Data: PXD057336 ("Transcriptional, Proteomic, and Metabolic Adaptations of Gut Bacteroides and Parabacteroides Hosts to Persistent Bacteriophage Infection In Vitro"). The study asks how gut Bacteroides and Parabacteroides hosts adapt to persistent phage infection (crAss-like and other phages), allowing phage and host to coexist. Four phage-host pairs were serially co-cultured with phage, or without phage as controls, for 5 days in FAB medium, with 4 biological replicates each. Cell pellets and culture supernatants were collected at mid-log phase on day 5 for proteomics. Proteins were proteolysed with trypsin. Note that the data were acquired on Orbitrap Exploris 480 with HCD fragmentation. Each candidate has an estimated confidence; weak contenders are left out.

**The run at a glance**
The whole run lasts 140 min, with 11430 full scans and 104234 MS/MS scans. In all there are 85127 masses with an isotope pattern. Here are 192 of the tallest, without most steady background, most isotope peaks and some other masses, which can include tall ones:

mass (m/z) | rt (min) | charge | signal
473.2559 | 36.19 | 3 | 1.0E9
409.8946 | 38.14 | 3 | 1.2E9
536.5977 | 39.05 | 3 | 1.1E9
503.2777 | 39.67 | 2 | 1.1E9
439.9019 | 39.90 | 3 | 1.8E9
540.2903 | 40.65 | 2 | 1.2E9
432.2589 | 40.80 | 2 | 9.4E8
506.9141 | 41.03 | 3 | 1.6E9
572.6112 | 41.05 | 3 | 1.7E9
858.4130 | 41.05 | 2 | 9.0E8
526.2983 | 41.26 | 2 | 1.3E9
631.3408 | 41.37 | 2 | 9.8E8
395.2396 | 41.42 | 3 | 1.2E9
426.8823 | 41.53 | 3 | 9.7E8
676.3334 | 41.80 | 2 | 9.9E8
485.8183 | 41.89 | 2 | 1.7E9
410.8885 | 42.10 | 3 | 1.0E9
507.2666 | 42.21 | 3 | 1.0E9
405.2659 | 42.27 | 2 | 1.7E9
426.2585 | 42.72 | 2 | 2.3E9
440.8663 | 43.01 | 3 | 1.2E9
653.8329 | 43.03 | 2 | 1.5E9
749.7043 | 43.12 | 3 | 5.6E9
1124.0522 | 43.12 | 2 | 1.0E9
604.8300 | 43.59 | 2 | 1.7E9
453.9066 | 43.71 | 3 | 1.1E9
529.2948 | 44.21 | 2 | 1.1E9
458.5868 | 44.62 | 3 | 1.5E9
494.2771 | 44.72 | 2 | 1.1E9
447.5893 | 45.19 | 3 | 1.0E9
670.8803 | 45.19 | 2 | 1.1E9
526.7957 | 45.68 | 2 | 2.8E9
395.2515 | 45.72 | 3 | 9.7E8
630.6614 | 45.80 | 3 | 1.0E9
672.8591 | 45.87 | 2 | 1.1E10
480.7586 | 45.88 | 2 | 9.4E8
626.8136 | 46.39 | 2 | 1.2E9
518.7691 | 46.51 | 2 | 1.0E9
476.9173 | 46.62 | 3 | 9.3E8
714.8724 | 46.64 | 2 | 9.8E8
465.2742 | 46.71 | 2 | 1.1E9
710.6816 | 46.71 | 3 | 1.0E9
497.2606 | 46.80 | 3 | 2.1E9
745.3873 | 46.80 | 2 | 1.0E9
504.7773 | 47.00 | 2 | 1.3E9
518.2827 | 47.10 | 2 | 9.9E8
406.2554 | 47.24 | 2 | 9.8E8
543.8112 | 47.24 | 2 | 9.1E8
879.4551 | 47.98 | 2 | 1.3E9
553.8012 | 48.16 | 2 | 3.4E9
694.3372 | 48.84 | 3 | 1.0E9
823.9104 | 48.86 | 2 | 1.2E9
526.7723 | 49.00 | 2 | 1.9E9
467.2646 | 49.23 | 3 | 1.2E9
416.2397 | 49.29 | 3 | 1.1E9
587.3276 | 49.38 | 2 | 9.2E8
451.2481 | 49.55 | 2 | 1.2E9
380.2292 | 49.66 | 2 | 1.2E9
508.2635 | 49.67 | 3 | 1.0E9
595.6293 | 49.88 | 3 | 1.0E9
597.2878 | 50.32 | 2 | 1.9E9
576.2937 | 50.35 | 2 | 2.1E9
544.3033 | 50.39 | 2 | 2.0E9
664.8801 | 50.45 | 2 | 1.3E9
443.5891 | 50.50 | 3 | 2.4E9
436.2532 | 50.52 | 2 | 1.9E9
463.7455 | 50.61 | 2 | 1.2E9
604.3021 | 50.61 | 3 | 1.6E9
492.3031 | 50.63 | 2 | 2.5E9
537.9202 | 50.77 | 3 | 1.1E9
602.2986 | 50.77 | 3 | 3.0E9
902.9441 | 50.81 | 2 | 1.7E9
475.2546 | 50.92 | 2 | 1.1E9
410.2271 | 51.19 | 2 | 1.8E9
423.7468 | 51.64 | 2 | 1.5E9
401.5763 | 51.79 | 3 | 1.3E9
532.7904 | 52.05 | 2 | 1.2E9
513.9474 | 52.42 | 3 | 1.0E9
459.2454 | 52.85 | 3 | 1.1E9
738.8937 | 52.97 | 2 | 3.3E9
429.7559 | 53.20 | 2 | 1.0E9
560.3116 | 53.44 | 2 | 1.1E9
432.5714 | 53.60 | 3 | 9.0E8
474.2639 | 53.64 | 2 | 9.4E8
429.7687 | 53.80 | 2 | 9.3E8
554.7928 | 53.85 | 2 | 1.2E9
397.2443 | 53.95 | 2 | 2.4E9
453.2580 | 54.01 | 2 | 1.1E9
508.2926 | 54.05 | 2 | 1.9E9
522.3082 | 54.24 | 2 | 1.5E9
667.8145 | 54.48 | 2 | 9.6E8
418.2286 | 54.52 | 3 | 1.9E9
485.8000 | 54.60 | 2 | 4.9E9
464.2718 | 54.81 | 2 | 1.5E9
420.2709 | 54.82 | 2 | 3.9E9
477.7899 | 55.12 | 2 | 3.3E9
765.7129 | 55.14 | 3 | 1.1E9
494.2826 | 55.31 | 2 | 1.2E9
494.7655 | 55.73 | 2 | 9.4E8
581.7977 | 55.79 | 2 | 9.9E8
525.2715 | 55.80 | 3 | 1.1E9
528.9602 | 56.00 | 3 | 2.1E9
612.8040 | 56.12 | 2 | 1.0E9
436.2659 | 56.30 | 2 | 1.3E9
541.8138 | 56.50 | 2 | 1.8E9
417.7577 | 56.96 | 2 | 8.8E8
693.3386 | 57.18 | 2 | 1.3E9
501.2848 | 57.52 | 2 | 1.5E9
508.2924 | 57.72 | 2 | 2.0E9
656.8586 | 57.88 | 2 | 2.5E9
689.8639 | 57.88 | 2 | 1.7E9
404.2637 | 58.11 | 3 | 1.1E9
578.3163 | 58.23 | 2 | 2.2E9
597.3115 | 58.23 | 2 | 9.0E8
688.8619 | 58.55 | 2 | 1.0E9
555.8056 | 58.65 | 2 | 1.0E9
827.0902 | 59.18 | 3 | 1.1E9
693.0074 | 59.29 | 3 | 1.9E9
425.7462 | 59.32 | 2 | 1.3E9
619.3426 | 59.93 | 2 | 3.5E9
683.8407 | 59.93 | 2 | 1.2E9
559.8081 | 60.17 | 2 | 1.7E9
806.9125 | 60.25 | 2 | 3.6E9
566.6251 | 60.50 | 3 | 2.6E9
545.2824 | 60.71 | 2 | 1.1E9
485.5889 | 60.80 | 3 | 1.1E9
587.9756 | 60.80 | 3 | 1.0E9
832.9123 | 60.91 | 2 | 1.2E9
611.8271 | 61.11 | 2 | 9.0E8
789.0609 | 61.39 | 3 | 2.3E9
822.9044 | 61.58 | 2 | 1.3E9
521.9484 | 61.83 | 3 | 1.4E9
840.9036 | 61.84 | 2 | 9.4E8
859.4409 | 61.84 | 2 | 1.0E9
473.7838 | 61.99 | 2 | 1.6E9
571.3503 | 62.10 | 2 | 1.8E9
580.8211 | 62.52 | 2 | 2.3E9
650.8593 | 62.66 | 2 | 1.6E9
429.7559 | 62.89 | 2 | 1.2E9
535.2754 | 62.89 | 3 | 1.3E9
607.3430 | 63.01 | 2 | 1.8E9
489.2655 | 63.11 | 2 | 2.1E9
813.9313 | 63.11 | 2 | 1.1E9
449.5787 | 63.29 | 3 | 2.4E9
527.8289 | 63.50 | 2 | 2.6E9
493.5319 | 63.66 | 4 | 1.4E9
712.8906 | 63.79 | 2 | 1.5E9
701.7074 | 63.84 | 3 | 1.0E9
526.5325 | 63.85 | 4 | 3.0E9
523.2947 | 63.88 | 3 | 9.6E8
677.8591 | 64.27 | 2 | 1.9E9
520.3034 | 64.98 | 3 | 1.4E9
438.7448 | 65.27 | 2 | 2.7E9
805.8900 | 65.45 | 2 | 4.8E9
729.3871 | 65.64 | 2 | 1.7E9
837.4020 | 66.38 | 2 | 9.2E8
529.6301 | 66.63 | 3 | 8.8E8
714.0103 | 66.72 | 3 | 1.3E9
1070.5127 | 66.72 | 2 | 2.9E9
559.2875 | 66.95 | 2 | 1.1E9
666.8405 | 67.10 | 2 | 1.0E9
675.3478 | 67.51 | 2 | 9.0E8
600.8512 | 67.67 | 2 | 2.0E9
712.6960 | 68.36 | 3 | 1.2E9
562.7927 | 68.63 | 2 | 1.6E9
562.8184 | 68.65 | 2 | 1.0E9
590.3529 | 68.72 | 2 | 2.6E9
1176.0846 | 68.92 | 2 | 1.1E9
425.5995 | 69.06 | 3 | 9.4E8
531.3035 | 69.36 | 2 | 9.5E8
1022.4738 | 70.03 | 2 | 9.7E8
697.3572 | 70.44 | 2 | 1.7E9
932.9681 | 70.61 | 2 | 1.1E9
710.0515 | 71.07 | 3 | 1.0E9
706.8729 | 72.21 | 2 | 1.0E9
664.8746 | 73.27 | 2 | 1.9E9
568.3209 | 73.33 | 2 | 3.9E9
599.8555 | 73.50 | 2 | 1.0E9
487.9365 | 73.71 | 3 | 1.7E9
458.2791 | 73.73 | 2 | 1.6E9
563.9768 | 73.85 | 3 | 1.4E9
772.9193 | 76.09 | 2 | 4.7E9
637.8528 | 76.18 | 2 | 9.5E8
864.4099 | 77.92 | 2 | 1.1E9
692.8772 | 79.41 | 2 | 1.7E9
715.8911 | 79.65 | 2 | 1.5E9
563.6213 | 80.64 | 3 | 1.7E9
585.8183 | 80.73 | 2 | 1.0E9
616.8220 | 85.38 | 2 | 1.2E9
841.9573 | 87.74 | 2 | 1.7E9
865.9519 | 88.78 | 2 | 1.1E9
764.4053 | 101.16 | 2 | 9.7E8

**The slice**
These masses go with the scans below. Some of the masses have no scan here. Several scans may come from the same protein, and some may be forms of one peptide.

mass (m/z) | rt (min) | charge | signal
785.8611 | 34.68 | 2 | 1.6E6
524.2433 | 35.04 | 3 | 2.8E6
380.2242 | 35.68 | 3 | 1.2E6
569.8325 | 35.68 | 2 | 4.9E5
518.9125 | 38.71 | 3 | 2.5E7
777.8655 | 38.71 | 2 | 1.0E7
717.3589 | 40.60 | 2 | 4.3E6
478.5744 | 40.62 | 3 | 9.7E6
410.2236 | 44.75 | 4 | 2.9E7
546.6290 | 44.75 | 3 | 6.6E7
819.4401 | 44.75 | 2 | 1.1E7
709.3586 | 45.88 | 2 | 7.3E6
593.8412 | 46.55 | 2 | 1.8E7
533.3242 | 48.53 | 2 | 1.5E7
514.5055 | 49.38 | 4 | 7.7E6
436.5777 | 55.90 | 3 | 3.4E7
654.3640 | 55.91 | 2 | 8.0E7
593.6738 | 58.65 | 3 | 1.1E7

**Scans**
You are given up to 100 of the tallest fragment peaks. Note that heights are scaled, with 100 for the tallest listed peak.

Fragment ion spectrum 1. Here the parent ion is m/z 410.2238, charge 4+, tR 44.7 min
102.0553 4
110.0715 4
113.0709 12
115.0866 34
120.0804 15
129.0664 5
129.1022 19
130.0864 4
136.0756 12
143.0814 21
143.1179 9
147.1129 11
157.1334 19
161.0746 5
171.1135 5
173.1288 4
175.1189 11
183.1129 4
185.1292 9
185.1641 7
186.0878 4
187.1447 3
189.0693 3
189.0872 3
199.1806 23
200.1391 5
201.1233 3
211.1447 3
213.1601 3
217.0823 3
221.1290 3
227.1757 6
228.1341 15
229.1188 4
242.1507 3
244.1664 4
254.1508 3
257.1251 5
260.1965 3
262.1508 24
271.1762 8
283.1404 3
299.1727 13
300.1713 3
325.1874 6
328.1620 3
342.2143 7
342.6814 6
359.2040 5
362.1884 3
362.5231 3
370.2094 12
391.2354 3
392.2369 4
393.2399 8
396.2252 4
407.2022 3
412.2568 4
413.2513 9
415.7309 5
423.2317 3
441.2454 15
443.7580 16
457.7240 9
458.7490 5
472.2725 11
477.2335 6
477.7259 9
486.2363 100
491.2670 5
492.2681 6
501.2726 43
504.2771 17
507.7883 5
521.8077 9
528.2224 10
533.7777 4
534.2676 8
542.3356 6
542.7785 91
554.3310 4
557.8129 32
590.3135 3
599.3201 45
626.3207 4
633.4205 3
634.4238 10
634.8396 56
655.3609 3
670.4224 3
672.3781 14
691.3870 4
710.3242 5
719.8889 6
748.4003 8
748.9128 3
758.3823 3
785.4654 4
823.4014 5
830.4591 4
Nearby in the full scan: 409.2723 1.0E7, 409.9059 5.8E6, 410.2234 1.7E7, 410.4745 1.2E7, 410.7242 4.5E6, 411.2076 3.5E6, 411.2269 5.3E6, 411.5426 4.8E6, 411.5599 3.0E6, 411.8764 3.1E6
Ions assigned:
  175.1189 y1 +R
  262.1508 y2 +S
  342.6814 y5(2+) +RHE
  407.2022 y6(2+) +E
  457.7240 y7(2+) +T
  486.2363 y8(2+) +G
  542.7785 y9(2+) +I
  362.1884 y9(3+)
  599.3201 y10(2+) +I
  634.8396 y11(2+) +A
  691.3870 y12(2+) +L
  719.8889 y13(2+) +G
  748.4003 y14(2+) +G
  143.0814 b2 +AA
  257.1251 b4 +GG
  370.2094 b5 +L
  441.2454 b6 +A
  554.3310 b7 +I
  477.2335 y8-H2O(2+)
  477.7259 y8-NH3(2+)
  533.7777 y9-H2O(2+)
  534.2676 y9-NH3(2+)
  590.3135 y10-H2O(2+)
  626.3207 y11-NH3(2+)
  423.2317 b6-H2O
  115.0866 a2
  342.2143 a5
  413.2513 a6
  129.0664 internal AG
  143.1179 internal GL-CO
  157.1334 internal LA-CO
  171.1135 internal GL
  185.1292 internal LA
  186.0878 internal AGG
  189.0872 internal ES-CO
  199.1806 internal II-CO
  217.0823 internal ES
  227.1757 internal II
  228.1341 internal GGL
  242.1507 internal GLA
  299.1727 internal AGGL
  102.0553 imm E
  110.0715 imm H
  362.5231 y9(3+)+i
ID: AAGGLAIIGTERHESR
P(correct): 99%
Source protein: Protein translocase subunit SecA (secA, A0AAQ0LVM8, Bacteroides intestinalis)

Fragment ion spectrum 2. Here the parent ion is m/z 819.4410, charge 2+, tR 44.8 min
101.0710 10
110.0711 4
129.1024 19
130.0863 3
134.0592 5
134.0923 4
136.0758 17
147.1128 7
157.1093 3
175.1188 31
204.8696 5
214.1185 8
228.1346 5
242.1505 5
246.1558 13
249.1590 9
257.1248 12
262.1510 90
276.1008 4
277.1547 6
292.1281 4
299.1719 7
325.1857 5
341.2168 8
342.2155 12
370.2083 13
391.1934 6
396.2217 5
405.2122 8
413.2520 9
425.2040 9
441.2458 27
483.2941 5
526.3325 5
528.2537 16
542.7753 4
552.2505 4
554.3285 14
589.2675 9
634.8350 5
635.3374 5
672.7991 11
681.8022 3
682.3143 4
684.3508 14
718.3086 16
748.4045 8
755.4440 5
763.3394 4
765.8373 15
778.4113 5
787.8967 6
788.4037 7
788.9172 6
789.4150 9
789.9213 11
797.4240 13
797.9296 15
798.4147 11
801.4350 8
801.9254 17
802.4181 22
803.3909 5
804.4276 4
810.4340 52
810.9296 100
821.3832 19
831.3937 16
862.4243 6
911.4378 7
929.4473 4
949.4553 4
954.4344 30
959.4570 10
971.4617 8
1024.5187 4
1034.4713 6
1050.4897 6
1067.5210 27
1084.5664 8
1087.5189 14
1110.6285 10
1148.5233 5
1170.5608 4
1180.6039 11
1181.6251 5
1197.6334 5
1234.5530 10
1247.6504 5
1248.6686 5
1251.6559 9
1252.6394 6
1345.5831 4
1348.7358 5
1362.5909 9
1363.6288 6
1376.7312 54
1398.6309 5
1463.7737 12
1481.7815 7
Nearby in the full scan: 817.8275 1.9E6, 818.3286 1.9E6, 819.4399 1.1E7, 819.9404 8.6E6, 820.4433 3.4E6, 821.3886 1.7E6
Same neutral mass as scan 1, at another charge and at about the same time. Shared peaks include that scan's b5, b6, b7, y1, y2, y9(2+), y11(2+) and y14(2+).
Ions assigned:
  175.1188 y1 +R
  262.1510 y2 +S
  391.1934 y3 +E
  528.2537 y4 +H
  684.3508 y5 +R
  971.4617 y8 +GTE
  542.7753 y9(2+) +I
  1197.6334 y10 +I
  634.8350 y11(2+) +A
  748.4045 y14(2+) +GGL
  257.1248 b4
  370.2083 b5 +L
  441.2458 b6 +A
  554.3285 b7 +I
  1110.6285 b12
  1376.7312 b14 +HE
  1463.7737 b15 +S
  157.1093 y1-H2O
  954.4344 y8-NH3
  1067.5210 y9-NH3
  1180.6039 y10-NH3
  1251.6559 y11-NH3
  342.2155 a5
  413.2520 a6
  526.3325 a7
  1348.7358 a14
  810.4340 prec-H2O(2+)
  810.9296 prec-NH3(2+)
  228.1346 internal GGL
  242.1505 internal GLA
  299.1719 internal AGGL
  110.0711 imm H
  635.3374 y11(2+)+i
ID: AAGGLAIIGTERHESR
P(correct): 99%
Source protein: Protein translocase subunit SecA (secA, A0AAQ0LVM8, Bacteroides intestinalis)
Probably mixed in: LYQM[Oxidation]QQLENNDAR [z=2] - y2 246.1558, b2 277.1547, b3 405.2122, b4 552.2505, y5 589.2675, y6 718.3086, y7 831.3937, y8 959.4570, b8 1050.4897, y9 1087.5189, y10 1234.5530

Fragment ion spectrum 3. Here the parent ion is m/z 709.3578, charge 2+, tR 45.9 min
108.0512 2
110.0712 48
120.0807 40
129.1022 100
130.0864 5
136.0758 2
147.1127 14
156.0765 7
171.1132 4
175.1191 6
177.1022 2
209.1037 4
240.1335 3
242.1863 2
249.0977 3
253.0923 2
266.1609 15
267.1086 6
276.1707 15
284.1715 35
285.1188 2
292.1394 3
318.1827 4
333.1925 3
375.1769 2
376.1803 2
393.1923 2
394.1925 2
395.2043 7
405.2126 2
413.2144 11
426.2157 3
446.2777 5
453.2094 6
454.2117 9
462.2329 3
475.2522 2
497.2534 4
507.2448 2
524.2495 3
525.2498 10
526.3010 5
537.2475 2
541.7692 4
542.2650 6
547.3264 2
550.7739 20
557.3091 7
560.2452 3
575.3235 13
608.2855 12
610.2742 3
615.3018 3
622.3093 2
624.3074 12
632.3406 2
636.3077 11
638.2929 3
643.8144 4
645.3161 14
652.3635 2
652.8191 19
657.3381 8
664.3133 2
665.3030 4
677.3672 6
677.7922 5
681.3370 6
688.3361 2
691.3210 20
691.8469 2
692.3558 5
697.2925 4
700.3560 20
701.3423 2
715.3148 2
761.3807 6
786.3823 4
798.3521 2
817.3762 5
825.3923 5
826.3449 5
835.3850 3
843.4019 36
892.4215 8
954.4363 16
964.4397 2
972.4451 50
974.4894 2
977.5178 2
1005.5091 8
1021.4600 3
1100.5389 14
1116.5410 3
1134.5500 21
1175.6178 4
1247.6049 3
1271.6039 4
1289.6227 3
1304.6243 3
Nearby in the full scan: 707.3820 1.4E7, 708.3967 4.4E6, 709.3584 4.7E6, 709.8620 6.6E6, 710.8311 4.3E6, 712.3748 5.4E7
Ions assigned:
  147.1127 y1 +K
  284.1715 y2 +H
  413.2144 y3 +E
  526.3010 y4 +I
  657.3381 y5 +M
  786.3823 y6 +E
  843.4019 y7 +G
  972.4451 y8 +E
  1100.5389 y9 +K
  550.7739 y9(2+)
  1247.6049 y10 +F
  624.3074 y10(2+)
  1304.6243 y11 +G
  652.8191 y11(2+)
  171.1132 b2 +LG
  318.1827 b3 +F
  446.2777 b4 +K
  575.3235 b5 +E
  632.3406 b6 +G
  761.3807 b7 +E
  892.4215 b8 +M
  1005.5091 b9 +I
  1134.5500 b10 +E
  1271.6039 b11 +H
  636.3077 b11(2+)
  129.1022 y1-H2O
  130.0864 y1-NH3
  266.1609 y2-H2O
  395.2043 y3-H2O
  825.3923 y7-H2O
  954.4363 y8-H2O
  541.7692 y9-H2O(2+)
  542.2650 y9-NH3(2+)
  643.8144 y11-H2O(2+)
  557.3091 b5-H2O
  1116.5410 b10-H2O
  547.3264 a5
  977.5178 a9
  700.3560 prec-H2O(2+)
  249.0977 internal EH-H2O
  267.1086 internal EH
  276.1707 internal FK
  333.1925 internal GFK
  405.2126 internal FKE
  462.2329 internal GFKE
  110.0712 imm H
  120.0807 imm F
ID: LGFKEGEMIEHK
P(correct): 99%
Source protein: Protein translocase subunit SecA (secA, A0AAQ0LVM8, Bacteroides intestinalis)

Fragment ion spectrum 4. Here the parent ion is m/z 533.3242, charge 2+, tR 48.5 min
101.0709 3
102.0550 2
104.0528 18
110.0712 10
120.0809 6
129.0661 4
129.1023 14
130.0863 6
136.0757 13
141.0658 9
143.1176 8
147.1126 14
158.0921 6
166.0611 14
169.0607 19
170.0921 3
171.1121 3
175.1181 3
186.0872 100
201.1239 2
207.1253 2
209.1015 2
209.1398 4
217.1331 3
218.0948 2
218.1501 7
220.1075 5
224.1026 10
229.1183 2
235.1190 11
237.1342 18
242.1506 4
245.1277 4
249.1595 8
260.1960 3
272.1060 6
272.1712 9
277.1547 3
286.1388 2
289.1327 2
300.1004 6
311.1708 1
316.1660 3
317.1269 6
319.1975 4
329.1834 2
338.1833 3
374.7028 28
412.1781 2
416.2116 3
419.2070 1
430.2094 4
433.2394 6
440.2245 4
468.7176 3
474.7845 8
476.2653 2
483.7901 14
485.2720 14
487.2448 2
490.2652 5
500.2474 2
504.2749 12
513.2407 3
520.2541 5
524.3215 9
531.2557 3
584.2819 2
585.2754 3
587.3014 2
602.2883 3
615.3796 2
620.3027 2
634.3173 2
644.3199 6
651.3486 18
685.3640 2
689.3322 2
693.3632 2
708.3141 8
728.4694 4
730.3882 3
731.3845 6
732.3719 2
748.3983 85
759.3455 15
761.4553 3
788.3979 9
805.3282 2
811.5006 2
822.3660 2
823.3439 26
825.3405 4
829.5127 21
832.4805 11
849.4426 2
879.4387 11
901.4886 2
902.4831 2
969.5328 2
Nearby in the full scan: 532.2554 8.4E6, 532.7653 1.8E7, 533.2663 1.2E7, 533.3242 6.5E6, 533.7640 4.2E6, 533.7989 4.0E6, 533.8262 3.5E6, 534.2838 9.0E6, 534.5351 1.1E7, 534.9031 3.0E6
Ions assigned:
  147.1126 y1 +K
  260.1960 y2 +L
  615.3796 y5 +NQL
  728.4694 y6 +I
  829.5127 y7 +T
  483.7901 y8(2+) +H
  237.1342 b2 +VH
  338.1833 b3 +T
  693.3632 b6 +INQ
  129.1023 y1-H2O
  130.0863 y1-NH3
  811.5006 y7-H2O
  474.7845 y8-H2O(2+)
  217.1331 b4-H2O(2+)
  209.1398 a2
  524.3215 prec-H2O(2+)
  101.0709 imm Q
  110.0712 imm H
ID: VHTINQLLK
P(correct): 99%
Source protein: Protein translocase subunit SecA (secA, A0AAQ0LVM8, Bacteroides intestinalis)
Probably mixed in: AGLNGMTM[Oxidation]PR [z=2] - b2 129.0661, y1 175.1181, b3 242.1506, y2 272.1712, y3 419.2070, y4 520.2541, y6 708.3141

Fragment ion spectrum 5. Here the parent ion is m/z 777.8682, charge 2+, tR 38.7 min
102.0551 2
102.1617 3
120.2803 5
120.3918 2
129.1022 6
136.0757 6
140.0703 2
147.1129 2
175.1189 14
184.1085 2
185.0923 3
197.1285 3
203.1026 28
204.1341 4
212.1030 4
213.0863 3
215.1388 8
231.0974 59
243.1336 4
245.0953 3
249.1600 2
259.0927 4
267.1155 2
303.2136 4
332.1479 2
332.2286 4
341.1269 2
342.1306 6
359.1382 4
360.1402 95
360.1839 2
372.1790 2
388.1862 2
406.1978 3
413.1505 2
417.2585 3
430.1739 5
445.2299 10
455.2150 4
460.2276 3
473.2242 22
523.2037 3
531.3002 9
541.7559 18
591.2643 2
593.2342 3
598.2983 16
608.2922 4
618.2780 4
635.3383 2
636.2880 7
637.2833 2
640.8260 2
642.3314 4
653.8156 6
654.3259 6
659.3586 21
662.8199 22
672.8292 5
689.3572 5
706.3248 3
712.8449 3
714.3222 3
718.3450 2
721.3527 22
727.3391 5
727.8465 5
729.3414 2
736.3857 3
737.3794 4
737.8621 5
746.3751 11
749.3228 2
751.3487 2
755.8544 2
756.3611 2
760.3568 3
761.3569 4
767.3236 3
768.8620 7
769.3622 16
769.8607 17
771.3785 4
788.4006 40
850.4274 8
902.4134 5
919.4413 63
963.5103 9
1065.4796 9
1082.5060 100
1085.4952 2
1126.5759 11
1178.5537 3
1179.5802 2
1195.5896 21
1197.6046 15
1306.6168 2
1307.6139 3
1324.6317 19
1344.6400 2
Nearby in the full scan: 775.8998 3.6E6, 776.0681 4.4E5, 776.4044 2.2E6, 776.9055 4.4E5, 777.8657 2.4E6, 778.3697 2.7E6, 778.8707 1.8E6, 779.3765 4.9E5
Ions assigned:
  175.1189 y1 +R
  303.2136 y2 +K
  417.2585 y3 +N
  531.3002 y4 +N
  659.3586 y5 +Q
  788.4006 y6 +E
  919.4413 y7 +M
  460.2276 y7(2+)
  1082.5060 y8 +Y
  541.7559 y8(2+)
  1195.5896 y9 +I
  598.2983 y9(2+)
  1324.6317 y10 +E
  662.8199 y10(2+)
  727.3391 y11(2+) +E
  231.0974 b2 +TE
  360.1402 b3 +E
  473.2242 b4 +I
  636.2880 b5 +Y
  767.3236 b6 +M
  642.3314 y5-NH3
  771.3785 y6-NH3
  902.4134 y7-NH3
  1065.4796 y8-NH3
  1178.5537 y9-NH3
  1306.6168 y10-H2O
  1307.6139 y10-NH3
  653.8156 y10-H2O(2+)
  213.0863 b2-H2O
  342.1306 b3-H2O
  455.2150 b4-H2O
  618.2780 b5-H2O
  749.3228 b6-H2O
  203.1026 a2
  332.1479 a3
  445.2299 a4
  608.2922 a5
  768.8620 prec-H2O(2+)
  215.1388 internal EI-CO
  243.1336 internal EI
  259.0927 internal EE
  372.1790 internal EEI
  388.1862 internal EIY-H2O
  406.1978 internal EIY
  102.0551 imm E
  136.0757 imm Y
  727.8465 y11(2+)+i
ID: TEEIYMEQNNKR
P(correct): 99%
Source protein: Protein translocase subunit SecA (secA, A0AAQ0LVM8, Bacteroides intestinalis)

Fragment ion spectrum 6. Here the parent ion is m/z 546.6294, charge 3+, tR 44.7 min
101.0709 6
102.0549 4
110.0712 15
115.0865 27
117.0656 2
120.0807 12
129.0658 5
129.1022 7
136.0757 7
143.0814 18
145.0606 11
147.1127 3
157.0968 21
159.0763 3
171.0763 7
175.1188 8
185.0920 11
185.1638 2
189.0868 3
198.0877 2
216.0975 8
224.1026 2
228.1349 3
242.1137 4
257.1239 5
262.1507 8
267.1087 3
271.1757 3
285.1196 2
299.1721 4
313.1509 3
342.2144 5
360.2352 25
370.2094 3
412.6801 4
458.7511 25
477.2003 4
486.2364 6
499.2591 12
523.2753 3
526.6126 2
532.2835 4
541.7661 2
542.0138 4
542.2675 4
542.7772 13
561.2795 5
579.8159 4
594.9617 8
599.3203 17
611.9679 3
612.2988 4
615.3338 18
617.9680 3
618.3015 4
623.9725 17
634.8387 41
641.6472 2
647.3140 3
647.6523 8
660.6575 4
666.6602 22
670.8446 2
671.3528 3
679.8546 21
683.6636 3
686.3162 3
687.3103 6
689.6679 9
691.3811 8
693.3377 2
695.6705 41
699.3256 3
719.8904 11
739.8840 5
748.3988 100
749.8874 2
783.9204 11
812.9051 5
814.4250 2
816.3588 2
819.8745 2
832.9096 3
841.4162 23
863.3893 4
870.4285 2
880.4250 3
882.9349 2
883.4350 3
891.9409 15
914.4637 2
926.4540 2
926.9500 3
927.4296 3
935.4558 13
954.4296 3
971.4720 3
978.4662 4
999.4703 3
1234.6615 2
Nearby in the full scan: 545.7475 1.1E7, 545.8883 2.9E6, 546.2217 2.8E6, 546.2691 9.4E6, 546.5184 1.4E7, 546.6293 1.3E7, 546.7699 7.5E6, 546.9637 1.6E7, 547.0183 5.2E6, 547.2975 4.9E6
The same neutral mass as scan 1, at another charge and at about the same time. Shared peaks include that scan's y2, y8(2+), y9(2+), y10(2+), y11(2+), y12(2+), y13(2+) and y14(2+).
Ions assigned:
  175.1188 y1 +R
  262.1507 y2 +S
  971.4720 y8
  486.2364 y8(2+)
  542.7772 y9(2+) +I
  599.3203 y10(2+) +I
  634.8387 y11(2+) +A
  691.3811 y12(2+) +L
  719.8904 y13(2+) +G
  748.3988 y14(2+) +G
  783.9204 y15(2+) +A
  143.0814 b2 +AA
  257.1239 b4 +GG
  370.2094 b5 +L
  954.4296 y8-NH3
  739.8840 y14-NH3(2+)
  115.0865 a2
  342.2144 a5
  101.0709 internal AG-CO
  129.0658 internal AG
  159.0763 internal GT
  228.1349 internal GGL
  267.1087 internal HE
  299.1721 internal AGGL
  102.0549 imm E
  110.0712 imm H
ID: AAGGLAIIGTERHESR
P(correct): 99%
Source protein: Protein translocase subunit SecA (secA, A0AAQ0LVM8, Bacteroides intestinalis)

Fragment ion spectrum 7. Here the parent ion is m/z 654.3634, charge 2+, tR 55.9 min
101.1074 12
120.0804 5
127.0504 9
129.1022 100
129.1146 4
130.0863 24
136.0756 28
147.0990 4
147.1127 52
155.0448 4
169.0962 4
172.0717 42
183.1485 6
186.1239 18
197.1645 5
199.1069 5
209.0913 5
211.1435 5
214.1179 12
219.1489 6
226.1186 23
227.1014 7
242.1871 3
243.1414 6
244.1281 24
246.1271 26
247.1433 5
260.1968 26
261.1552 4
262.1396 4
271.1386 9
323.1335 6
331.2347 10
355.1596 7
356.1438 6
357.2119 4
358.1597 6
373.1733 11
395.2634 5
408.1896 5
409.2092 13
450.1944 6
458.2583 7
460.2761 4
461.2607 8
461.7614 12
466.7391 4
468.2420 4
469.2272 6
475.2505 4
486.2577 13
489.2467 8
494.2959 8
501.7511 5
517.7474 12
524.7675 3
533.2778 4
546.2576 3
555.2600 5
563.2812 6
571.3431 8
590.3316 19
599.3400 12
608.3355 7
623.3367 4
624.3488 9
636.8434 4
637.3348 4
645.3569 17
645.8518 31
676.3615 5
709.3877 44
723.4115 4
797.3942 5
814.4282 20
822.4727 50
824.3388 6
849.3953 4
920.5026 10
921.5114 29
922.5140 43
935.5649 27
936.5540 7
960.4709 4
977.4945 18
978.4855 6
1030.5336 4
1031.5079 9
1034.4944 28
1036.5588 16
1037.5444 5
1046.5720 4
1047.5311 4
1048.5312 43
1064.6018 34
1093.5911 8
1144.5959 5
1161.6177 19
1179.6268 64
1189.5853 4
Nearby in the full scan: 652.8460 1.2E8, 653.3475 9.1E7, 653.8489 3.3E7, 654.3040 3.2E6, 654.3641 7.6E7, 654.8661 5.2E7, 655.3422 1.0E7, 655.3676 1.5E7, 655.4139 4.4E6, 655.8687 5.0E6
Ions assigned:
  147.1127 y1 +K
  260.1968 y2 +I
  331.2347 y3 +A
  494.2959 y4 +Y
  608.3355 y5 +N
  709.3877 y6 +T
  822.4727 y7 +L
  935.5649 y8 +L
  1064.6018 y9 +E
  1179.6268 y10 +D
  244.1281 b2 +KD
  373.1733 b3 +E
  486.2577 b4 +L
  599.3400 b5 +L
  814.4282 b7 +TN
  977.4945 b8 +Y
  489.2467 b8(2+)
  1048.5312 b9 +A
  524.7675 b9(2+)
  1161.6177 b10 +I
  129.1022 y1-H2O
  130.0863 y1-NH3
  242.1871 y2-H2O
  1046.5720 y9-H2O
  226.1186 b2-H2O
  227.1014 b2-NH3
  355.1596 b3-H2O
  356.1438 b3-NH3
  468.2420 b4-H2O
  469.2272 b4-NH3
  797.3942 b7-NH3
  960.4709 b8-NH3
  1030.5336 b9-H2O
  1031.5079 b9-NH3
  1144.5959 b10-NH3
  101.1074 a1
  458.2583 a4
  571.3431 a5
  645.3569 prec-H2O(2+)
  645.8518 prec-NH3(2+)
  358.1597 internal DEL
  136.0756 imm Y
ID: KDELLTNYAIK
P(correct): 99%
Source protein: Protein translocase subunit SecA (secA, A0AAQ0LVM8, Bacteroides intestinalis)
Probably mixed in: GNVNPTVYAIEK [z=2] - b2 172.0717, b3 271.1386, y4 460.2761, y5 623.3367, y8 920.5026

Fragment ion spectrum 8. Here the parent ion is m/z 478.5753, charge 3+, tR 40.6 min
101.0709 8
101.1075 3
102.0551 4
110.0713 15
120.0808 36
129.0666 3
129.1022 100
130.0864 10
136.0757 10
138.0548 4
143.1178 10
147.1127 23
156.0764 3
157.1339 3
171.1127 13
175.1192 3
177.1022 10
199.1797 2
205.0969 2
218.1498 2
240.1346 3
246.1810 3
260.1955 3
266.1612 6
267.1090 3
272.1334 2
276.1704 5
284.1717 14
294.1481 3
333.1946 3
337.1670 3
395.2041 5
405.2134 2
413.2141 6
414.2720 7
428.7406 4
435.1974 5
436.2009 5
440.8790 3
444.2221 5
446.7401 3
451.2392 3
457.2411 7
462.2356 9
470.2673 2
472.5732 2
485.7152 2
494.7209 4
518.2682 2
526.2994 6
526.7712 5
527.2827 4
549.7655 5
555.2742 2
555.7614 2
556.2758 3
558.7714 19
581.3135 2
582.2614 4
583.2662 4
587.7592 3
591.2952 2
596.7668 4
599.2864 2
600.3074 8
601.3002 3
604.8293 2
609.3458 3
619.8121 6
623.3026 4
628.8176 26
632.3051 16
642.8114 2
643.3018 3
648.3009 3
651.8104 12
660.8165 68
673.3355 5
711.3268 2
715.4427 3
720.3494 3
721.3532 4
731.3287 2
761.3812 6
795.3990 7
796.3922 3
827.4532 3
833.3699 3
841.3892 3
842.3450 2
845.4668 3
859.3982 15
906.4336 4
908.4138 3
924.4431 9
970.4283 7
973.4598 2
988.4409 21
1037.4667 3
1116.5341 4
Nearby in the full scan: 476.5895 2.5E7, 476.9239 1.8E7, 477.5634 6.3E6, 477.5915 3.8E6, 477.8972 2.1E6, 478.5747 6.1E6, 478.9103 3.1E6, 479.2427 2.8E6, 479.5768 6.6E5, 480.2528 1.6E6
Relative to scan 3, the neutral mass is about 16.00 Da heavier. Shared peaks include scan 3's b2, b7, y1, y2, y3 and y4. Shifted by that mass: that scan's b8 to 908.4138, y5 to 673.3355, y7 to 859.3982, y8 to 988.4409, y9 to 1116.5341.
Ions assigned:
  147.1127 y1 +K
  284.1717 y2 +H
  413.2141 y3 +E
  526.2994 y4 +I
  673.3355 y5 +M[Oxidation]
  337.1670 y5(2+)
  859.3982 y7 +GE
  988.4409 y8 +E
  494.7209 y8(2+)
  1116.5341 y9 +K
  558.7714 y9(2+)
  632.3051 y10(2+) +F
  660.8165 y11(2+) +G
  440.8790 y11(3+)
  171.1127 b2 +LG
  761.3812 b7
  908.4138 b8 +M[Oxidation]
  129.1022 y1-H2O
  130.0864 y1-NH3
  266.1612 y2-H2O
  395.2041 y3-H2O
  795.3990 y7-CH4SO
  841.3892 y7-H2O
  924.4431 y8-CH4SO
  970.4283 y8-H2O
  485.7152 y8-H2O(2+)
  526.7712 y9-CH4SO(2+)
  549.7655 y9-H2O(2+)
  600.3074 y10-CH4SO(2+)
  623.3026 y10-H2O(2+)
  628.8176 y11-CH4SO(2+)
  651.8104 y11-H2O(2+)
  143.1178 a2
  457.2411 prec-CH4SO(3+)
  472.5732 prec-H2O(3+)
  177.1022 internal GF-CO
  205.0969 internal GF
  267.1090 internal EH
  276.1704 internal FK
  333.1946 internal GFK
  405.2134 internal FKE
  462.2356 internal GFKE
  101.1075 imm K
  102.0551 imm E
  110.0713 imm H
  120.0808 imm F
ID: LGFKEGEM[Oxidation]IEHK
P(correct): 99%
Source protein: Protein translocase subunit SecA (secA, A0AAQ0LVM8, Bacteroides intestinalis)

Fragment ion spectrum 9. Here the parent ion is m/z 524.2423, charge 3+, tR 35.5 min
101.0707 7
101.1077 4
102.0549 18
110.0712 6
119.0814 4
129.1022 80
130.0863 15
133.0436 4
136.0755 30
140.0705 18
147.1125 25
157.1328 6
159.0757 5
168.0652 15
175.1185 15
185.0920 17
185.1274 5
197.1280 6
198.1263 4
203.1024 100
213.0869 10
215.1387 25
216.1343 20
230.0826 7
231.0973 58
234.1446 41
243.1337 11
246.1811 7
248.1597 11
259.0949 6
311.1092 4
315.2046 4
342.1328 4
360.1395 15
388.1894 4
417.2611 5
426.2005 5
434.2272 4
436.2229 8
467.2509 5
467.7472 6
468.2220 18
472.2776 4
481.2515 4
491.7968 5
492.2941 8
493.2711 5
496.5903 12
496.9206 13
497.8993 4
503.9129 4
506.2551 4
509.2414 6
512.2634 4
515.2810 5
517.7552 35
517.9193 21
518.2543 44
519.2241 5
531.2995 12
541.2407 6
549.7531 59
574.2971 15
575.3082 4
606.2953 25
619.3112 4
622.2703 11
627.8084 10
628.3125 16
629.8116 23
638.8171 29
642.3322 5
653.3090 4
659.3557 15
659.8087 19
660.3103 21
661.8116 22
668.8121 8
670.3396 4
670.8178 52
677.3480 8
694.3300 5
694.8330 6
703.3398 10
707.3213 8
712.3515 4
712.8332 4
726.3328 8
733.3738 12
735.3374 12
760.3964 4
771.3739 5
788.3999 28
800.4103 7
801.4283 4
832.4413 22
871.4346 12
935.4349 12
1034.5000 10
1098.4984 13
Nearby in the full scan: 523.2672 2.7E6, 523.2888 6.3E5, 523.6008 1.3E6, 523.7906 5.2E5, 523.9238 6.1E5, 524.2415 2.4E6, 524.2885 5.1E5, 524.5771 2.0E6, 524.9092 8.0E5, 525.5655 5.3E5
Against scan 5, the neutral mass is about 15.98 Da heavier. The peaks in common include that scan's b2, b3, y1, y3, y4, y5 and y6. Shifted by that mass, divided by the ion's charge: scan 5's y7 to 935.4349, y7(2+) to 468.2220, y8 to 1098.4984, y8(2+) to 549.7531, y9(2+) to 606.2953.
Ions assigned:
  175.1185 y1 +R
  417.2611 y3 +NK
  531.2995 y4 +N
  659.3557 y5 +Q
  788.3999 y6 +E
  935.4349 y7 +M[Oxidation]
  468.2220 y7(2+)
  1098.4984 y8 +Y
  549.7531 y8(2+)
  606.2953 y9(2+) +I
  670.8178 y10(2+) +E
  735.3374 y11(2+) +E
  231.0973 b2 +TE
  360.1395 b3 +E
  642.3322 y5-NH3
  771.3739 y6-NH3
  871.4346 y7-CH4SO
  436.2229 y7-CH4SO(2+)
  1034.5000 y8-CH4SO
  517.7552 y8-CH4SO(2+)
  541.2407 y8-NH3(2+)
  574.2971 y9-CH4SO(2+)
  638.8171 y10-CH4SO(2+)
  661.8116 y10-H2O(2+)
  703.3398 y11-CH4SO(2+)
  726.3328 y11-H2O(2+)
  213.0869 b2-H2O
  342.1328 b3-H2O
  203.1024 a2
  101.0707 imm Q
  101.1077 imm K
  102.0549 imm E
  136.0755 imm Y
  518.2543 y8-CH4SO(2+)+i
ID: TEEIYM[Oxidation]EQNNKR
P(correct): 99%
Source protein: Protein translocase subunit SecA (secA, A0AAQ0LVM8, Bacteroides intestinalis)

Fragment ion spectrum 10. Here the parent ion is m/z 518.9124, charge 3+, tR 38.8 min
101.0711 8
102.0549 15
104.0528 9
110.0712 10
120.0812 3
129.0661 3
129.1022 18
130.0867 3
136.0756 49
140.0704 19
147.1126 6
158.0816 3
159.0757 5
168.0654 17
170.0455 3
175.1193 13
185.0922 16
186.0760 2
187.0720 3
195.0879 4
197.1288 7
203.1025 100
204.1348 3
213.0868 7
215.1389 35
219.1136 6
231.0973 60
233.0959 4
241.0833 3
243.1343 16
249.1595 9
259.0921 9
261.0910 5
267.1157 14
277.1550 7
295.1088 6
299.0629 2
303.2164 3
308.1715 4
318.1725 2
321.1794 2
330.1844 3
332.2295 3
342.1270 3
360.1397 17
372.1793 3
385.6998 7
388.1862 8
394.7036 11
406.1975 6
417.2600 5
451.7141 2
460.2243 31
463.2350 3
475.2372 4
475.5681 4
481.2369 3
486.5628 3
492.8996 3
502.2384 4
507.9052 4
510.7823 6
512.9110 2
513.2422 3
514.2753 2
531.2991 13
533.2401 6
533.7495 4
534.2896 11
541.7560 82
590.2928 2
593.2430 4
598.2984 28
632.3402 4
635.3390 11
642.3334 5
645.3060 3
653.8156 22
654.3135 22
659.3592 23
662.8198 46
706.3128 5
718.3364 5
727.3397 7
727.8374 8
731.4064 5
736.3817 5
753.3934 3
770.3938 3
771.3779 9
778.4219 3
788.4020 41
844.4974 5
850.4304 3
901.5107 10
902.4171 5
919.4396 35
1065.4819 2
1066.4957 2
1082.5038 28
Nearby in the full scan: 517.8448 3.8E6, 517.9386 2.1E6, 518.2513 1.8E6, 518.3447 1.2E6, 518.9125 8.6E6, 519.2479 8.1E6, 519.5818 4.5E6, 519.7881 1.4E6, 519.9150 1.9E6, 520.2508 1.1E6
Same neutral mass as scan 5, in a different charge state and at about the same time. Shared peaks include that scan's y6, y7, y7(2+), y8, y8(2+), y9(2+), y10(2+) and y11(2+).
Ions assigned:
  175.1193 y1 +R
  303.2164 y2 +K
  417.2600 y3 +N
  531.2991 y4 +N
  659.3592 y5 +Q
  330.1844 y5(2+)
  788.4020 y6 +E
  394.7036 y6(2+)
  919.4396 y7 +M
  460.2243 y7(2+)
  1082.5038 y8 +Y
  541.7560 y8(2+)
  598.2984 y9(2+) +I
  662.8198 y10(2+) +E
  727.3397 y11(2+) +E
  231.0973 b2 +TE
  360.1397 b3 +E
  514.2753 y4-NH3
  642.3334 y5-NH3
  770.3938 y6-H2O
  771.3779 y6-NH3
  385.6998 y6-H2O(2+)
  902.4171 y7-NH3
  451.7141 y7-NH3(2+)
  1065.4819 y8-NH3
  533.2401 y8-NH3(2+)
  653.8156 y10-H2O(2+)
  718.3364 y11-H2O(2+)
  213.0868 b2-H2O
  342.1270 b3-H2O
  203.1025 a2
  512.9110 prec-H2O(3+)
  513.2422 prec-NH3(3+)
  215.1389 internal EI-CO
  233.0959 internal ME-CO
  241.0833 internal EE-H2O
  243.1343 internal EI
  249.1595 internal IY-CO
  259.0921 internal EE
  261.0910 internal ME
  267.1157 internal YM-CO
  277.1550 internal IY
  295.1088 internal YM
  372.1793 internal EEI
  388.1862 internal EIY-H2O
  406.1975 internal EIY
  101.0711 imm Q
  102.0549 imm E
  104.0528 imm M
  136.0756 imm Y
  654.3135 y10-H2O(2+)+i
  727.8374 y11(2+)+i
ID: TEEIYMEQNNKR
P(correct): 99%
Source protein: Protein translocase subunit SecA (secA, A0AAQ0LVM8, Bacteroides intestinalis)
Probably mixed in: NPM[Oxidation]AYLNTTSDKGK [z=3] - y1 147.1126, y2 204.1348, y3 332.2295, y5 534.2896, b5 593.2430, y6 635.3390, y7 736.3817, y8 850.4304

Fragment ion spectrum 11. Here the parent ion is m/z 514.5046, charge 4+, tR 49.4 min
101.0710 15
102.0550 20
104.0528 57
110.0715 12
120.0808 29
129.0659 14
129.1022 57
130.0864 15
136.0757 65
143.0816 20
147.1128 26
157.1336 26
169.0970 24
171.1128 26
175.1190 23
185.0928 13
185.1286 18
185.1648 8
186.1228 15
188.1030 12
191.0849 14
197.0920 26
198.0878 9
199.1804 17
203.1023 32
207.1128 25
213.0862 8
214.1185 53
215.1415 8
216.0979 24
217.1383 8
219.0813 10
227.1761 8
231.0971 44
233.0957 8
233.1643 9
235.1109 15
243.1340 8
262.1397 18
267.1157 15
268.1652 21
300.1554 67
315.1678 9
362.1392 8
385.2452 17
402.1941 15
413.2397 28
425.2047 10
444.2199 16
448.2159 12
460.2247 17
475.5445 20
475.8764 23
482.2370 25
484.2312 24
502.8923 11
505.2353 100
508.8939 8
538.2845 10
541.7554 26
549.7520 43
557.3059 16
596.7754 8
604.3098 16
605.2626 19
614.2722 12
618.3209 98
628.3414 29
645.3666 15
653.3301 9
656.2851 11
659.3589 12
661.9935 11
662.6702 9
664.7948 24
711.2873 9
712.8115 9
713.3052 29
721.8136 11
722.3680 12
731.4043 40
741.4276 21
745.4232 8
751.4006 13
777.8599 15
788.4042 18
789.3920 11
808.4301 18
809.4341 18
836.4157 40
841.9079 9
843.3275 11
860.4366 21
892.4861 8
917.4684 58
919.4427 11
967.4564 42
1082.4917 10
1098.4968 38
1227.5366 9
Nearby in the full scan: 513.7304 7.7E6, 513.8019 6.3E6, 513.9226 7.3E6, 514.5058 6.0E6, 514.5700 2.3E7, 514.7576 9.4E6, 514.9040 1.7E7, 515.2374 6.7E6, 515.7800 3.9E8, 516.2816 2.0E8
Relative to scan 5, the neutral mass is about 500.27 Da heavier. Recurring here: that scan's y1, y5, y6, y7, y7(2+) and y8(2+).
Ions assigned:
  175.1190 y1 +R
  659.3589 y5
  788.4042 y6 +E
  919.4427 y7 +M
  460.2247 y7(2+)
  541.7554 y8(2+) +Y
  777.8599 y12(2+)
  841.9079 y13(2+) +K
  661.9935 y16(3+) +GML
  129.0659 b2 +AG
  101.0710 a2
  102.0550 imm E
  104.0528 imm M
  136.0757 imm Y
ID: AGMLKTEEIYMEQNNKR
P(correct): 90%
Source protein: Protein translocase subunit SecA (secA, A0AAQ0LVM8, Bacteroides intestinalis)

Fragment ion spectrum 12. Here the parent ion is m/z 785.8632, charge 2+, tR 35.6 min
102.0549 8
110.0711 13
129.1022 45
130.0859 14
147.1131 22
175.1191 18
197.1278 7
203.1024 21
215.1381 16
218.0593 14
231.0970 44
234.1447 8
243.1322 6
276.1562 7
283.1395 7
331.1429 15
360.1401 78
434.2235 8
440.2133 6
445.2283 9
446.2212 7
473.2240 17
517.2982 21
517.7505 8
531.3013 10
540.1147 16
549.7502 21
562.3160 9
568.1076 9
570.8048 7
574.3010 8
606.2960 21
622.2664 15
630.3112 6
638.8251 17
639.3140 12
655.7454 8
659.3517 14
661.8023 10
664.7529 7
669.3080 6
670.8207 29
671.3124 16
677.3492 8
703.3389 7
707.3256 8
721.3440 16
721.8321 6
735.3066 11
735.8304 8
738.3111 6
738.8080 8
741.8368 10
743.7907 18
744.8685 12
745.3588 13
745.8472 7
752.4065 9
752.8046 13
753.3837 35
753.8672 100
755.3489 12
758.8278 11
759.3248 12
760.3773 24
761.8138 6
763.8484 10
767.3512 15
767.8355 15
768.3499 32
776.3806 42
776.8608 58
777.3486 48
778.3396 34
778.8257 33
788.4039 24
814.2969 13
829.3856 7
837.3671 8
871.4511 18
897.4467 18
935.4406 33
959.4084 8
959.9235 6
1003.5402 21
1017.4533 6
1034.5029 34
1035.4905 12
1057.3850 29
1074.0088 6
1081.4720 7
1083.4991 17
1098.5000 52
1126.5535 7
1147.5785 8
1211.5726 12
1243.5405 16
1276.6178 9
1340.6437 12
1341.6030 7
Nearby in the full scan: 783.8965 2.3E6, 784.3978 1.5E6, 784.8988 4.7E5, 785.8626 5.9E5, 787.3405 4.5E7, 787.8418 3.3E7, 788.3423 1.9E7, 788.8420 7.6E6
Same neutral mass as scan 9, in a different charge state and at about the same time. Recurring here: scan 9's y4, y5, y6, y7, y8, y8(2+), y9(2+) and y10(2+).
Ions assigned:
  175.1191 y1 +R
  531.3013 y4 +NNK
  659.3517 y5 +Q
  788.4039 y6 +E
  935.4406 y7 +M[Oxidation]
  1098.5000 y8 +Y
  549.7502 y8(2+)
  1211.5726 y9 +I
  606.2960 y9(2+)
  1340.6437 y10 +E
  670.8207 y10(2+)
  231.0970 b2 +TE
  360.1401 b3 +E
  473.2240 b4 +I
  1034.5029 y8-CH4SO
  1081.4720 y8-NH3
  1147.5785 y9-CH4SO
  574.3010 y9-CH4SO(2+)
  661.8023 y10-H2O(2+)
  203.1024 a2
  445.2283 a4
  753.8672 prec-CH4SO(2+)
  776.8608 prec-H2O(2+)
  777.3486 prec-NH3(2+)
  102.0549 imm E
ID: TEEIYM[Oxidation]EQNNKR
P(correct): 99%
Source protein: Protein translocase subunit SecA (secA, A0AAQ0LVM8, Bacteroides intestinalis)

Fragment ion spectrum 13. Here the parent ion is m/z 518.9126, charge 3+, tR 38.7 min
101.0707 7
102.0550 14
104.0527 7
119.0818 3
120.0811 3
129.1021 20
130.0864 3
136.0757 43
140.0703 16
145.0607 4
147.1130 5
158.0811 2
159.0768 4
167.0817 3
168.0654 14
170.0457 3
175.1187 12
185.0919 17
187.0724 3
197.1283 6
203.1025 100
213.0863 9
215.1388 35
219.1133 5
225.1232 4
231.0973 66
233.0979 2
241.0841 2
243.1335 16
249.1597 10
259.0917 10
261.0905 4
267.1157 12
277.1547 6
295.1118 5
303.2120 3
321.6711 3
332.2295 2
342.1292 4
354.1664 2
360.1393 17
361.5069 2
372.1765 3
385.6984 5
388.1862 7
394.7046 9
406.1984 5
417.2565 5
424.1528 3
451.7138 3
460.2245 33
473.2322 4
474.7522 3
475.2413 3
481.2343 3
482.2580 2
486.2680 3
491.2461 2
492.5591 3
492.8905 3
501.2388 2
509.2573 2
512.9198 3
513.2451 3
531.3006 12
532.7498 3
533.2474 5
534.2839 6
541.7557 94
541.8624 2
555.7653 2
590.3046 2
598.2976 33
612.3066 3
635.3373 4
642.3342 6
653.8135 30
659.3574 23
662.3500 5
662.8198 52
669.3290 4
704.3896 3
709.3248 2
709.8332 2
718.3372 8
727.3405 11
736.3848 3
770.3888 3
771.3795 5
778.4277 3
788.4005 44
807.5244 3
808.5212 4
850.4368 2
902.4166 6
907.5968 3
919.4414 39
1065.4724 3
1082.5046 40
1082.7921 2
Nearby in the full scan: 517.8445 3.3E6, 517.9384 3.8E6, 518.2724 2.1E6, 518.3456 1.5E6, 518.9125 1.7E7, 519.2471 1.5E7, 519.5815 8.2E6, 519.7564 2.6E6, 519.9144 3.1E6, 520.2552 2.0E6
Same precursor as scan 10 and at about the same time. Recurring here: scan 10's y6(2+), y7, y7(2+), y8, y8(2+), y9(2+), y10(2+) and y11(2+).
Ions assigned:
  175.1187 y1 +R
  303.2120 y2 +K
  417.2565 y3 +N
  531.3006 y4 +N
  659.3574 y5 +Q
  788.4005 y6 +E
  394.7046 y6(2+)
  919.4414 y7 +M
  460.2245 y7(2+)
  1082.5046 y8 +Y
  541.7557 y8(2+)
  598.2976 y9(2+) +I
  662.8198 y10(2+) +E
  727.3405 y11(2+) +E
  231.0973 b2 +TE
  360.1393 b3 +E
  642.3342 y5-NH3
  321.6711 y5-NH3(2+)
  770.3888 y6-H2O
  771.3795 y6-NH3
  385.6984 y6-H2O(2+)
  902.4166 y7-NH3
  451.7138 y7-NH3(2+)
  1065.4724 y8-NH3
  532.7498 y8-H2O(2+)
  533.2474 y8-NH3(2+)
  653.8135 y10-H2O(2+)
  718.3372 y11-H2O(2+)
  213.0863 b2-H2O
  342.1292 b3-H2O
  203.1025 a2
  215.1388 internal EI-CO
  225.1232 internal EI-H2O
  241.0841 internal EE-H2O
  243.1335 internal EI
  249.1597 internal IY-CO
  259.0917 internal EE
  261.0905 internal ME
  267.1157 internal YM-CO
  277.1547 internal IY
  295.1118 internal YM
  354.1664 internal EEI-H2O
  372.1765 internal EEI
  388.1862 internal EIY-H2O
  406.1984 internal EIY
  424.1528 internal YME
  101.0707 imm Q
  102.0550 imm E
  104.0527 imm M
  136.0757 imm Y
ID: TEEIYMEQNNKR
P(correct): 99%
Source protein: Protein translocase subunit SecA (secA, A0AAQ0LVM8, Bacteroides intestinalis)
Probably mixed in: NPM[Oxidation]AYLNTTSDKGK [z=3] - y1 147.1130, y3 332.2295, y5 534.2839, y6 635.3373, y7 736.3848

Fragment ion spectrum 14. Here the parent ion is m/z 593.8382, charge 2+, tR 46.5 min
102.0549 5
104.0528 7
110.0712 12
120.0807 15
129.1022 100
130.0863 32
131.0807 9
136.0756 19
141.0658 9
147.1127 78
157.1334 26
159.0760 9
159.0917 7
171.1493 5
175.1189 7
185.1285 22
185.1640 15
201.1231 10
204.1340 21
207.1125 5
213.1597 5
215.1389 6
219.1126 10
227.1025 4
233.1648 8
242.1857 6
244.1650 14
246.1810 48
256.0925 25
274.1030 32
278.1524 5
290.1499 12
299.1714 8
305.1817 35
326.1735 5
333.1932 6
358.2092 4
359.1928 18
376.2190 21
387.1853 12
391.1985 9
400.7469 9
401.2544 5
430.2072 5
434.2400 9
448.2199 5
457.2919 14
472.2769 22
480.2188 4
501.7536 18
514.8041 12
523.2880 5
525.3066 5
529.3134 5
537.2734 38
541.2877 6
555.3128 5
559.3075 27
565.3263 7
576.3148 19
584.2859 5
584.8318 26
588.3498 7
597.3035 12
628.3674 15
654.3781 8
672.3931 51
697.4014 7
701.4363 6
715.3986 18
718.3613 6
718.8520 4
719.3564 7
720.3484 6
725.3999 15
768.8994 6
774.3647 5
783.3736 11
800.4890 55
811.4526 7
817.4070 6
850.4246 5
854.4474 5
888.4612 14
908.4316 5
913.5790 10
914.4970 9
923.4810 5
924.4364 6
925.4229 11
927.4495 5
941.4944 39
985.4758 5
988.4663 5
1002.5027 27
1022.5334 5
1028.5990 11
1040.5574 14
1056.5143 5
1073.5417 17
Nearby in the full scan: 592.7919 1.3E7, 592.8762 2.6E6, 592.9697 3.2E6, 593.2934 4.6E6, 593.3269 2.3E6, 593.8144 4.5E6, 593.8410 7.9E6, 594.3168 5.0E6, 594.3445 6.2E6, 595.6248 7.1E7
Ions assigned:
  147.1127 y1 +K
  246.1810 y2 +V
  472.2769 y4 +PE
  559.3075 y5 +S
  672.3931 y6 +L
  800.4890 y7 +K
  400.7469 y7(2+)
  913.5790 y8 +I
  457.2919 y8(2+)
  1028.5990 y9 +D
  514.8041 y9(2+)
  565.3263 y10(2+) +T
  159.0760 b2 +GT
  274.1030 b3 +D
  387.1853 b4 +I
  628.3674 b6 +KL
  715.3986 b7 +S
  941.4944 b9 +PE
  1040.5574 b10 +V
  129.1022 y1-H2O
  130.0863 y1-NH3
  654.3781 y6-H2O
  141.0658 b2-H2O
  256.0925 b3-H2O
  923.4810 b9-H2O
  131.0807 a2
  359.1928 a4
  584.8318 prec-H2O(2+)
  201.1231 internal LS
  227.1025 internal PE
  242.1857 internal IK
  326.1735 internal PEV
  102.0549 imm E
ID: GTDIKLSPEVK
P(correct): 99%
Source protein: Protein translocase subunit SecA (secA, A0AAQ0LVM8, Bacteroides intestinalis)

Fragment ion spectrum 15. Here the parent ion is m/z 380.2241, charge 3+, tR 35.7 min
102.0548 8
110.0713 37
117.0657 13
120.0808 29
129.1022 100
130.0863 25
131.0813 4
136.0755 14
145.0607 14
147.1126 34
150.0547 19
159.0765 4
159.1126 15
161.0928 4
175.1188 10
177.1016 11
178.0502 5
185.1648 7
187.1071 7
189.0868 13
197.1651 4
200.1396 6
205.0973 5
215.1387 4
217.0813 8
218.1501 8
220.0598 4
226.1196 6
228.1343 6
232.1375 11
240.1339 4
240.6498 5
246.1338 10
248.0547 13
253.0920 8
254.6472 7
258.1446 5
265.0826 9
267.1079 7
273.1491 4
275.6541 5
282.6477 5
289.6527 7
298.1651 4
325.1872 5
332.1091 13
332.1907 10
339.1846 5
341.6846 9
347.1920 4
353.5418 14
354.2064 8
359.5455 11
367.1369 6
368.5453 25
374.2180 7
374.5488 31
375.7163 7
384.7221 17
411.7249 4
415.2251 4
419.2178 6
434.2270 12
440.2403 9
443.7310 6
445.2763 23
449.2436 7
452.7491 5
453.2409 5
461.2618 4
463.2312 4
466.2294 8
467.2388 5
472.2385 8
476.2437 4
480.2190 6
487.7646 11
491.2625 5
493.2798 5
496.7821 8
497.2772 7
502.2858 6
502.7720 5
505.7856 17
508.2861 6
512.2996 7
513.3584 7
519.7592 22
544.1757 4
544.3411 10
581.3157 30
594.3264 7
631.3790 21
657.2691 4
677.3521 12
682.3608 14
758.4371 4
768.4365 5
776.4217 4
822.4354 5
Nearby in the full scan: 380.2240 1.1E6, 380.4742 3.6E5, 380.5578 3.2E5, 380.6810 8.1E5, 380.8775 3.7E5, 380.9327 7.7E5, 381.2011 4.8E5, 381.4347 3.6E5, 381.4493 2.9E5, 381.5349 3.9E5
Ions assigned:
  147.1126 y1 +K
  218.1501 y2 +A
  332.1907 y3 +N
  445.2763 y4 +L
  544.3411 y5 +V
  631.3790 y6 +S
  768.4365 y7 +H
  384.7221 y7(2+)
  449.2436 y8(2+) +E
  505.7856 y9(2+) +I
  508.2861 b4
  254.6472 b4(2+)
  298.1651 b5(2+) +S
  461.2618 b8(2+) +VLN
  496.7821 b9(2+) +A
  129.1022 y1-H2O
  130.0863 y1-NH3
  200.1396 y2-H2O
  375.7163 y7-H2O(2+)
  440.2403 y8-H2O(2+)
  497.2772 y9-NH3(2+)
  354.2064 b3-NH3
  491.2625 b4-NH3
  246.1338 b4-NH3(2+)
  289.6527 b5-NH3(2+)
  339.1846 b6-NH3(2+)
  452.7491 b8-NH3(2+)
  374.2180 prec-H2O(3+)
  374.5488 prec-NH3(3+)
  102.0548 imm E
  110.0713 imm H
ID: KIEHSVLNAK
P(correct): 99%
Source protein: Protein translocase subunit SecA (secA, A0AAQ0LVM8, Bacteroides intestinalis)

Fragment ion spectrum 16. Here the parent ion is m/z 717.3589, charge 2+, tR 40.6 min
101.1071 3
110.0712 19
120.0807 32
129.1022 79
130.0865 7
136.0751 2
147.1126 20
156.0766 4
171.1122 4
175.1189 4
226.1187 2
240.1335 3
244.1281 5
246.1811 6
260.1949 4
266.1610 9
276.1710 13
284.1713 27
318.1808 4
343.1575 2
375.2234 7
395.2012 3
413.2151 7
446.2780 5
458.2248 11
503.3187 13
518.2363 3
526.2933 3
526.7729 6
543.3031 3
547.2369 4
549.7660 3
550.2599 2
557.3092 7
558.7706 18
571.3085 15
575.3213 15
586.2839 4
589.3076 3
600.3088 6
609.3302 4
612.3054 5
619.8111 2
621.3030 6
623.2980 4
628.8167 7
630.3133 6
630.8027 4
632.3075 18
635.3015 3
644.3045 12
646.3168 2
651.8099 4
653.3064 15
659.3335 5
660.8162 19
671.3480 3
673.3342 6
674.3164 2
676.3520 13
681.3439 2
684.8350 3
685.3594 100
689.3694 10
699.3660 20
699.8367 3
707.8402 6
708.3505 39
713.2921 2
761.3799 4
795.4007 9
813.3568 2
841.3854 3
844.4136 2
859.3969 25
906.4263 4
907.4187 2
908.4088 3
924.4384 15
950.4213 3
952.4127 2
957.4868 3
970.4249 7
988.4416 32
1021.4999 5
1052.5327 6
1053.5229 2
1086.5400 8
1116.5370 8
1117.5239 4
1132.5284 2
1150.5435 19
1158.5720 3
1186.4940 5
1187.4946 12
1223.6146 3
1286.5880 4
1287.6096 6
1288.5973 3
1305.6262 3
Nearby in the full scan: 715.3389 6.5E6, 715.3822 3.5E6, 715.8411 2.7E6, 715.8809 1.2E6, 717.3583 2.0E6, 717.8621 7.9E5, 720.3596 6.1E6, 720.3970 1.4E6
The same neutral mass as scan 8, in a different charge state and at about the same time. Shared peaks include scan 8's y4, y5, y7, y8, y9, y9(2+), y10(2+) and y11(2+).
Ions assigned:
  147.1126 y1 +K
  284.1713 y2 +H
  413.2151 y3 +E
  526.2933 y4 +I
  673.3342 y5 +M[Oxidation]
  859.3969 y7 +GE
  988.4416 y8 +E
  1116.5370 y9 +K
  558.7706 y9(2+)
  632.3075 y10(2+) +F
  660.8162 y11(2+) +G
  171.1122 b2 +LG
  318.1808 b3 +F
  446.2780 b4 +K
  575.3213 b5 +E
  761.3799 b7 +GE
  908.4088 b8 +M[Oxidation]
  1021.4999 b9 +I
  1150.5435 b10 +E
  1287.6096 b11 +H
  644.3045 b11(2+)
  129.1022 y1-H2O
  130.0865 y1-NH3
  266.1610 y2-H2O
  395.2012 y3-H2O
  609.3302 y5-CH4SO
  795.4007 y7-CH4SO
  841.3854 y7-H2O
  924.4384 y8-CH4SO
  970.4249 y8-H2O
  1052.5327 y9-CH4SO
  526.7729 y9-CH4SO(2+)
  549.7660 y9-H2O(2+)
  550.2599 y9-NH3(2+)
  600.3088 y10-CH4SO(2+)
  623.2980 y10-H2O(2+)
  628.8167 y11-CH4SO(2+)
  651.8099 y11-H2O(2+)
  557.3092 b5-H2O
  844.4136 b8-CH4SO
  1086.5400 b10-CH4SO
  1132.5284 b10-H2O
  635.3015 b11-H2O(2+)
  685.3594 prec-CH4SO(2+)
  708.3505 prec-H2O(2+)
  276.1710 internal FK
  101.1071 imm K
  110.0712 imm H
  120.0807 imm F
ID: LGFKEGEM[Oxidation]IEHK
P(correct): 99%
Source protein: Protein translocase subunit SecA (secA, A0AAQ0LVM8, Bacteroides intestinalis)

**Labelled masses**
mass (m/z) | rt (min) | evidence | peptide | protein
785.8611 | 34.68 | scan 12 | TEEIYM[Oxidation]EQNNKR | secA
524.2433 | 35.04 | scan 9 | TEEIYM[Oxidation]EQNNKR | secA
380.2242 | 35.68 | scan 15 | KIEHSVLNAK | secA
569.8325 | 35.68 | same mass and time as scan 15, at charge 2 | KIEHSVLNAK | secA
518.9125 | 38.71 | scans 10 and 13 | TEEIYMEQNNKR | secA
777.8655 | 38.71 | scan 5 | TEEIYMEQNNKR | secA
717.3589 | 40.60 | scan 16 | LGFKEGEM[Oxidation]IEHK | secA
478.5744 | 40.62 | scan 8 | LGFKEGEM[Oxidation]IEHK | secA
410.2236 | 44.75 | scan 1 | AAGGLAIIGTERHESR | secA
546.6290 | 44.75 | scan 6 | AAGGLAIIGTERHESR | secA
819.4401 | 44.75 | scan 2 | AAGGLAIIGTERHESR | secA
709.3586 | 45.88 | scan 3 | LGFKEGEMIEHK | secA
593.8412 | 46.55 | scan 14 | GTDIKLSPEVK | secA
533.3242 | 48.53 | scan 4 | VHTINQLLK | secA
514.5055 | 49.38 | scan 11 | AGMLKTEEIYMEQNNKR | secA
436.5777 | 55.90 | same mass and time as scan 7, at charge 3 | KDELLTNYAIK | secA
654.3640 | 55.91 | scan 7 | KDELLTNYAIK | secA
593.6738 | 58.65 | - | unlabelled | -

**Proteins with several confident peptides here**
- Scans 1, 2, 3, 4, 5, 6, 7, 8, 9, 10, 11, 12, 13, 14, 15 and 16: 8 peptides of Protein translocase subunit SecA (secA, A0AAQ0LVM8, Bacteroides intestinalis). These scans cover residues 394-410, 476-486, 490-498, 656-665, 693-719 and 764-775 of its 1098 residues.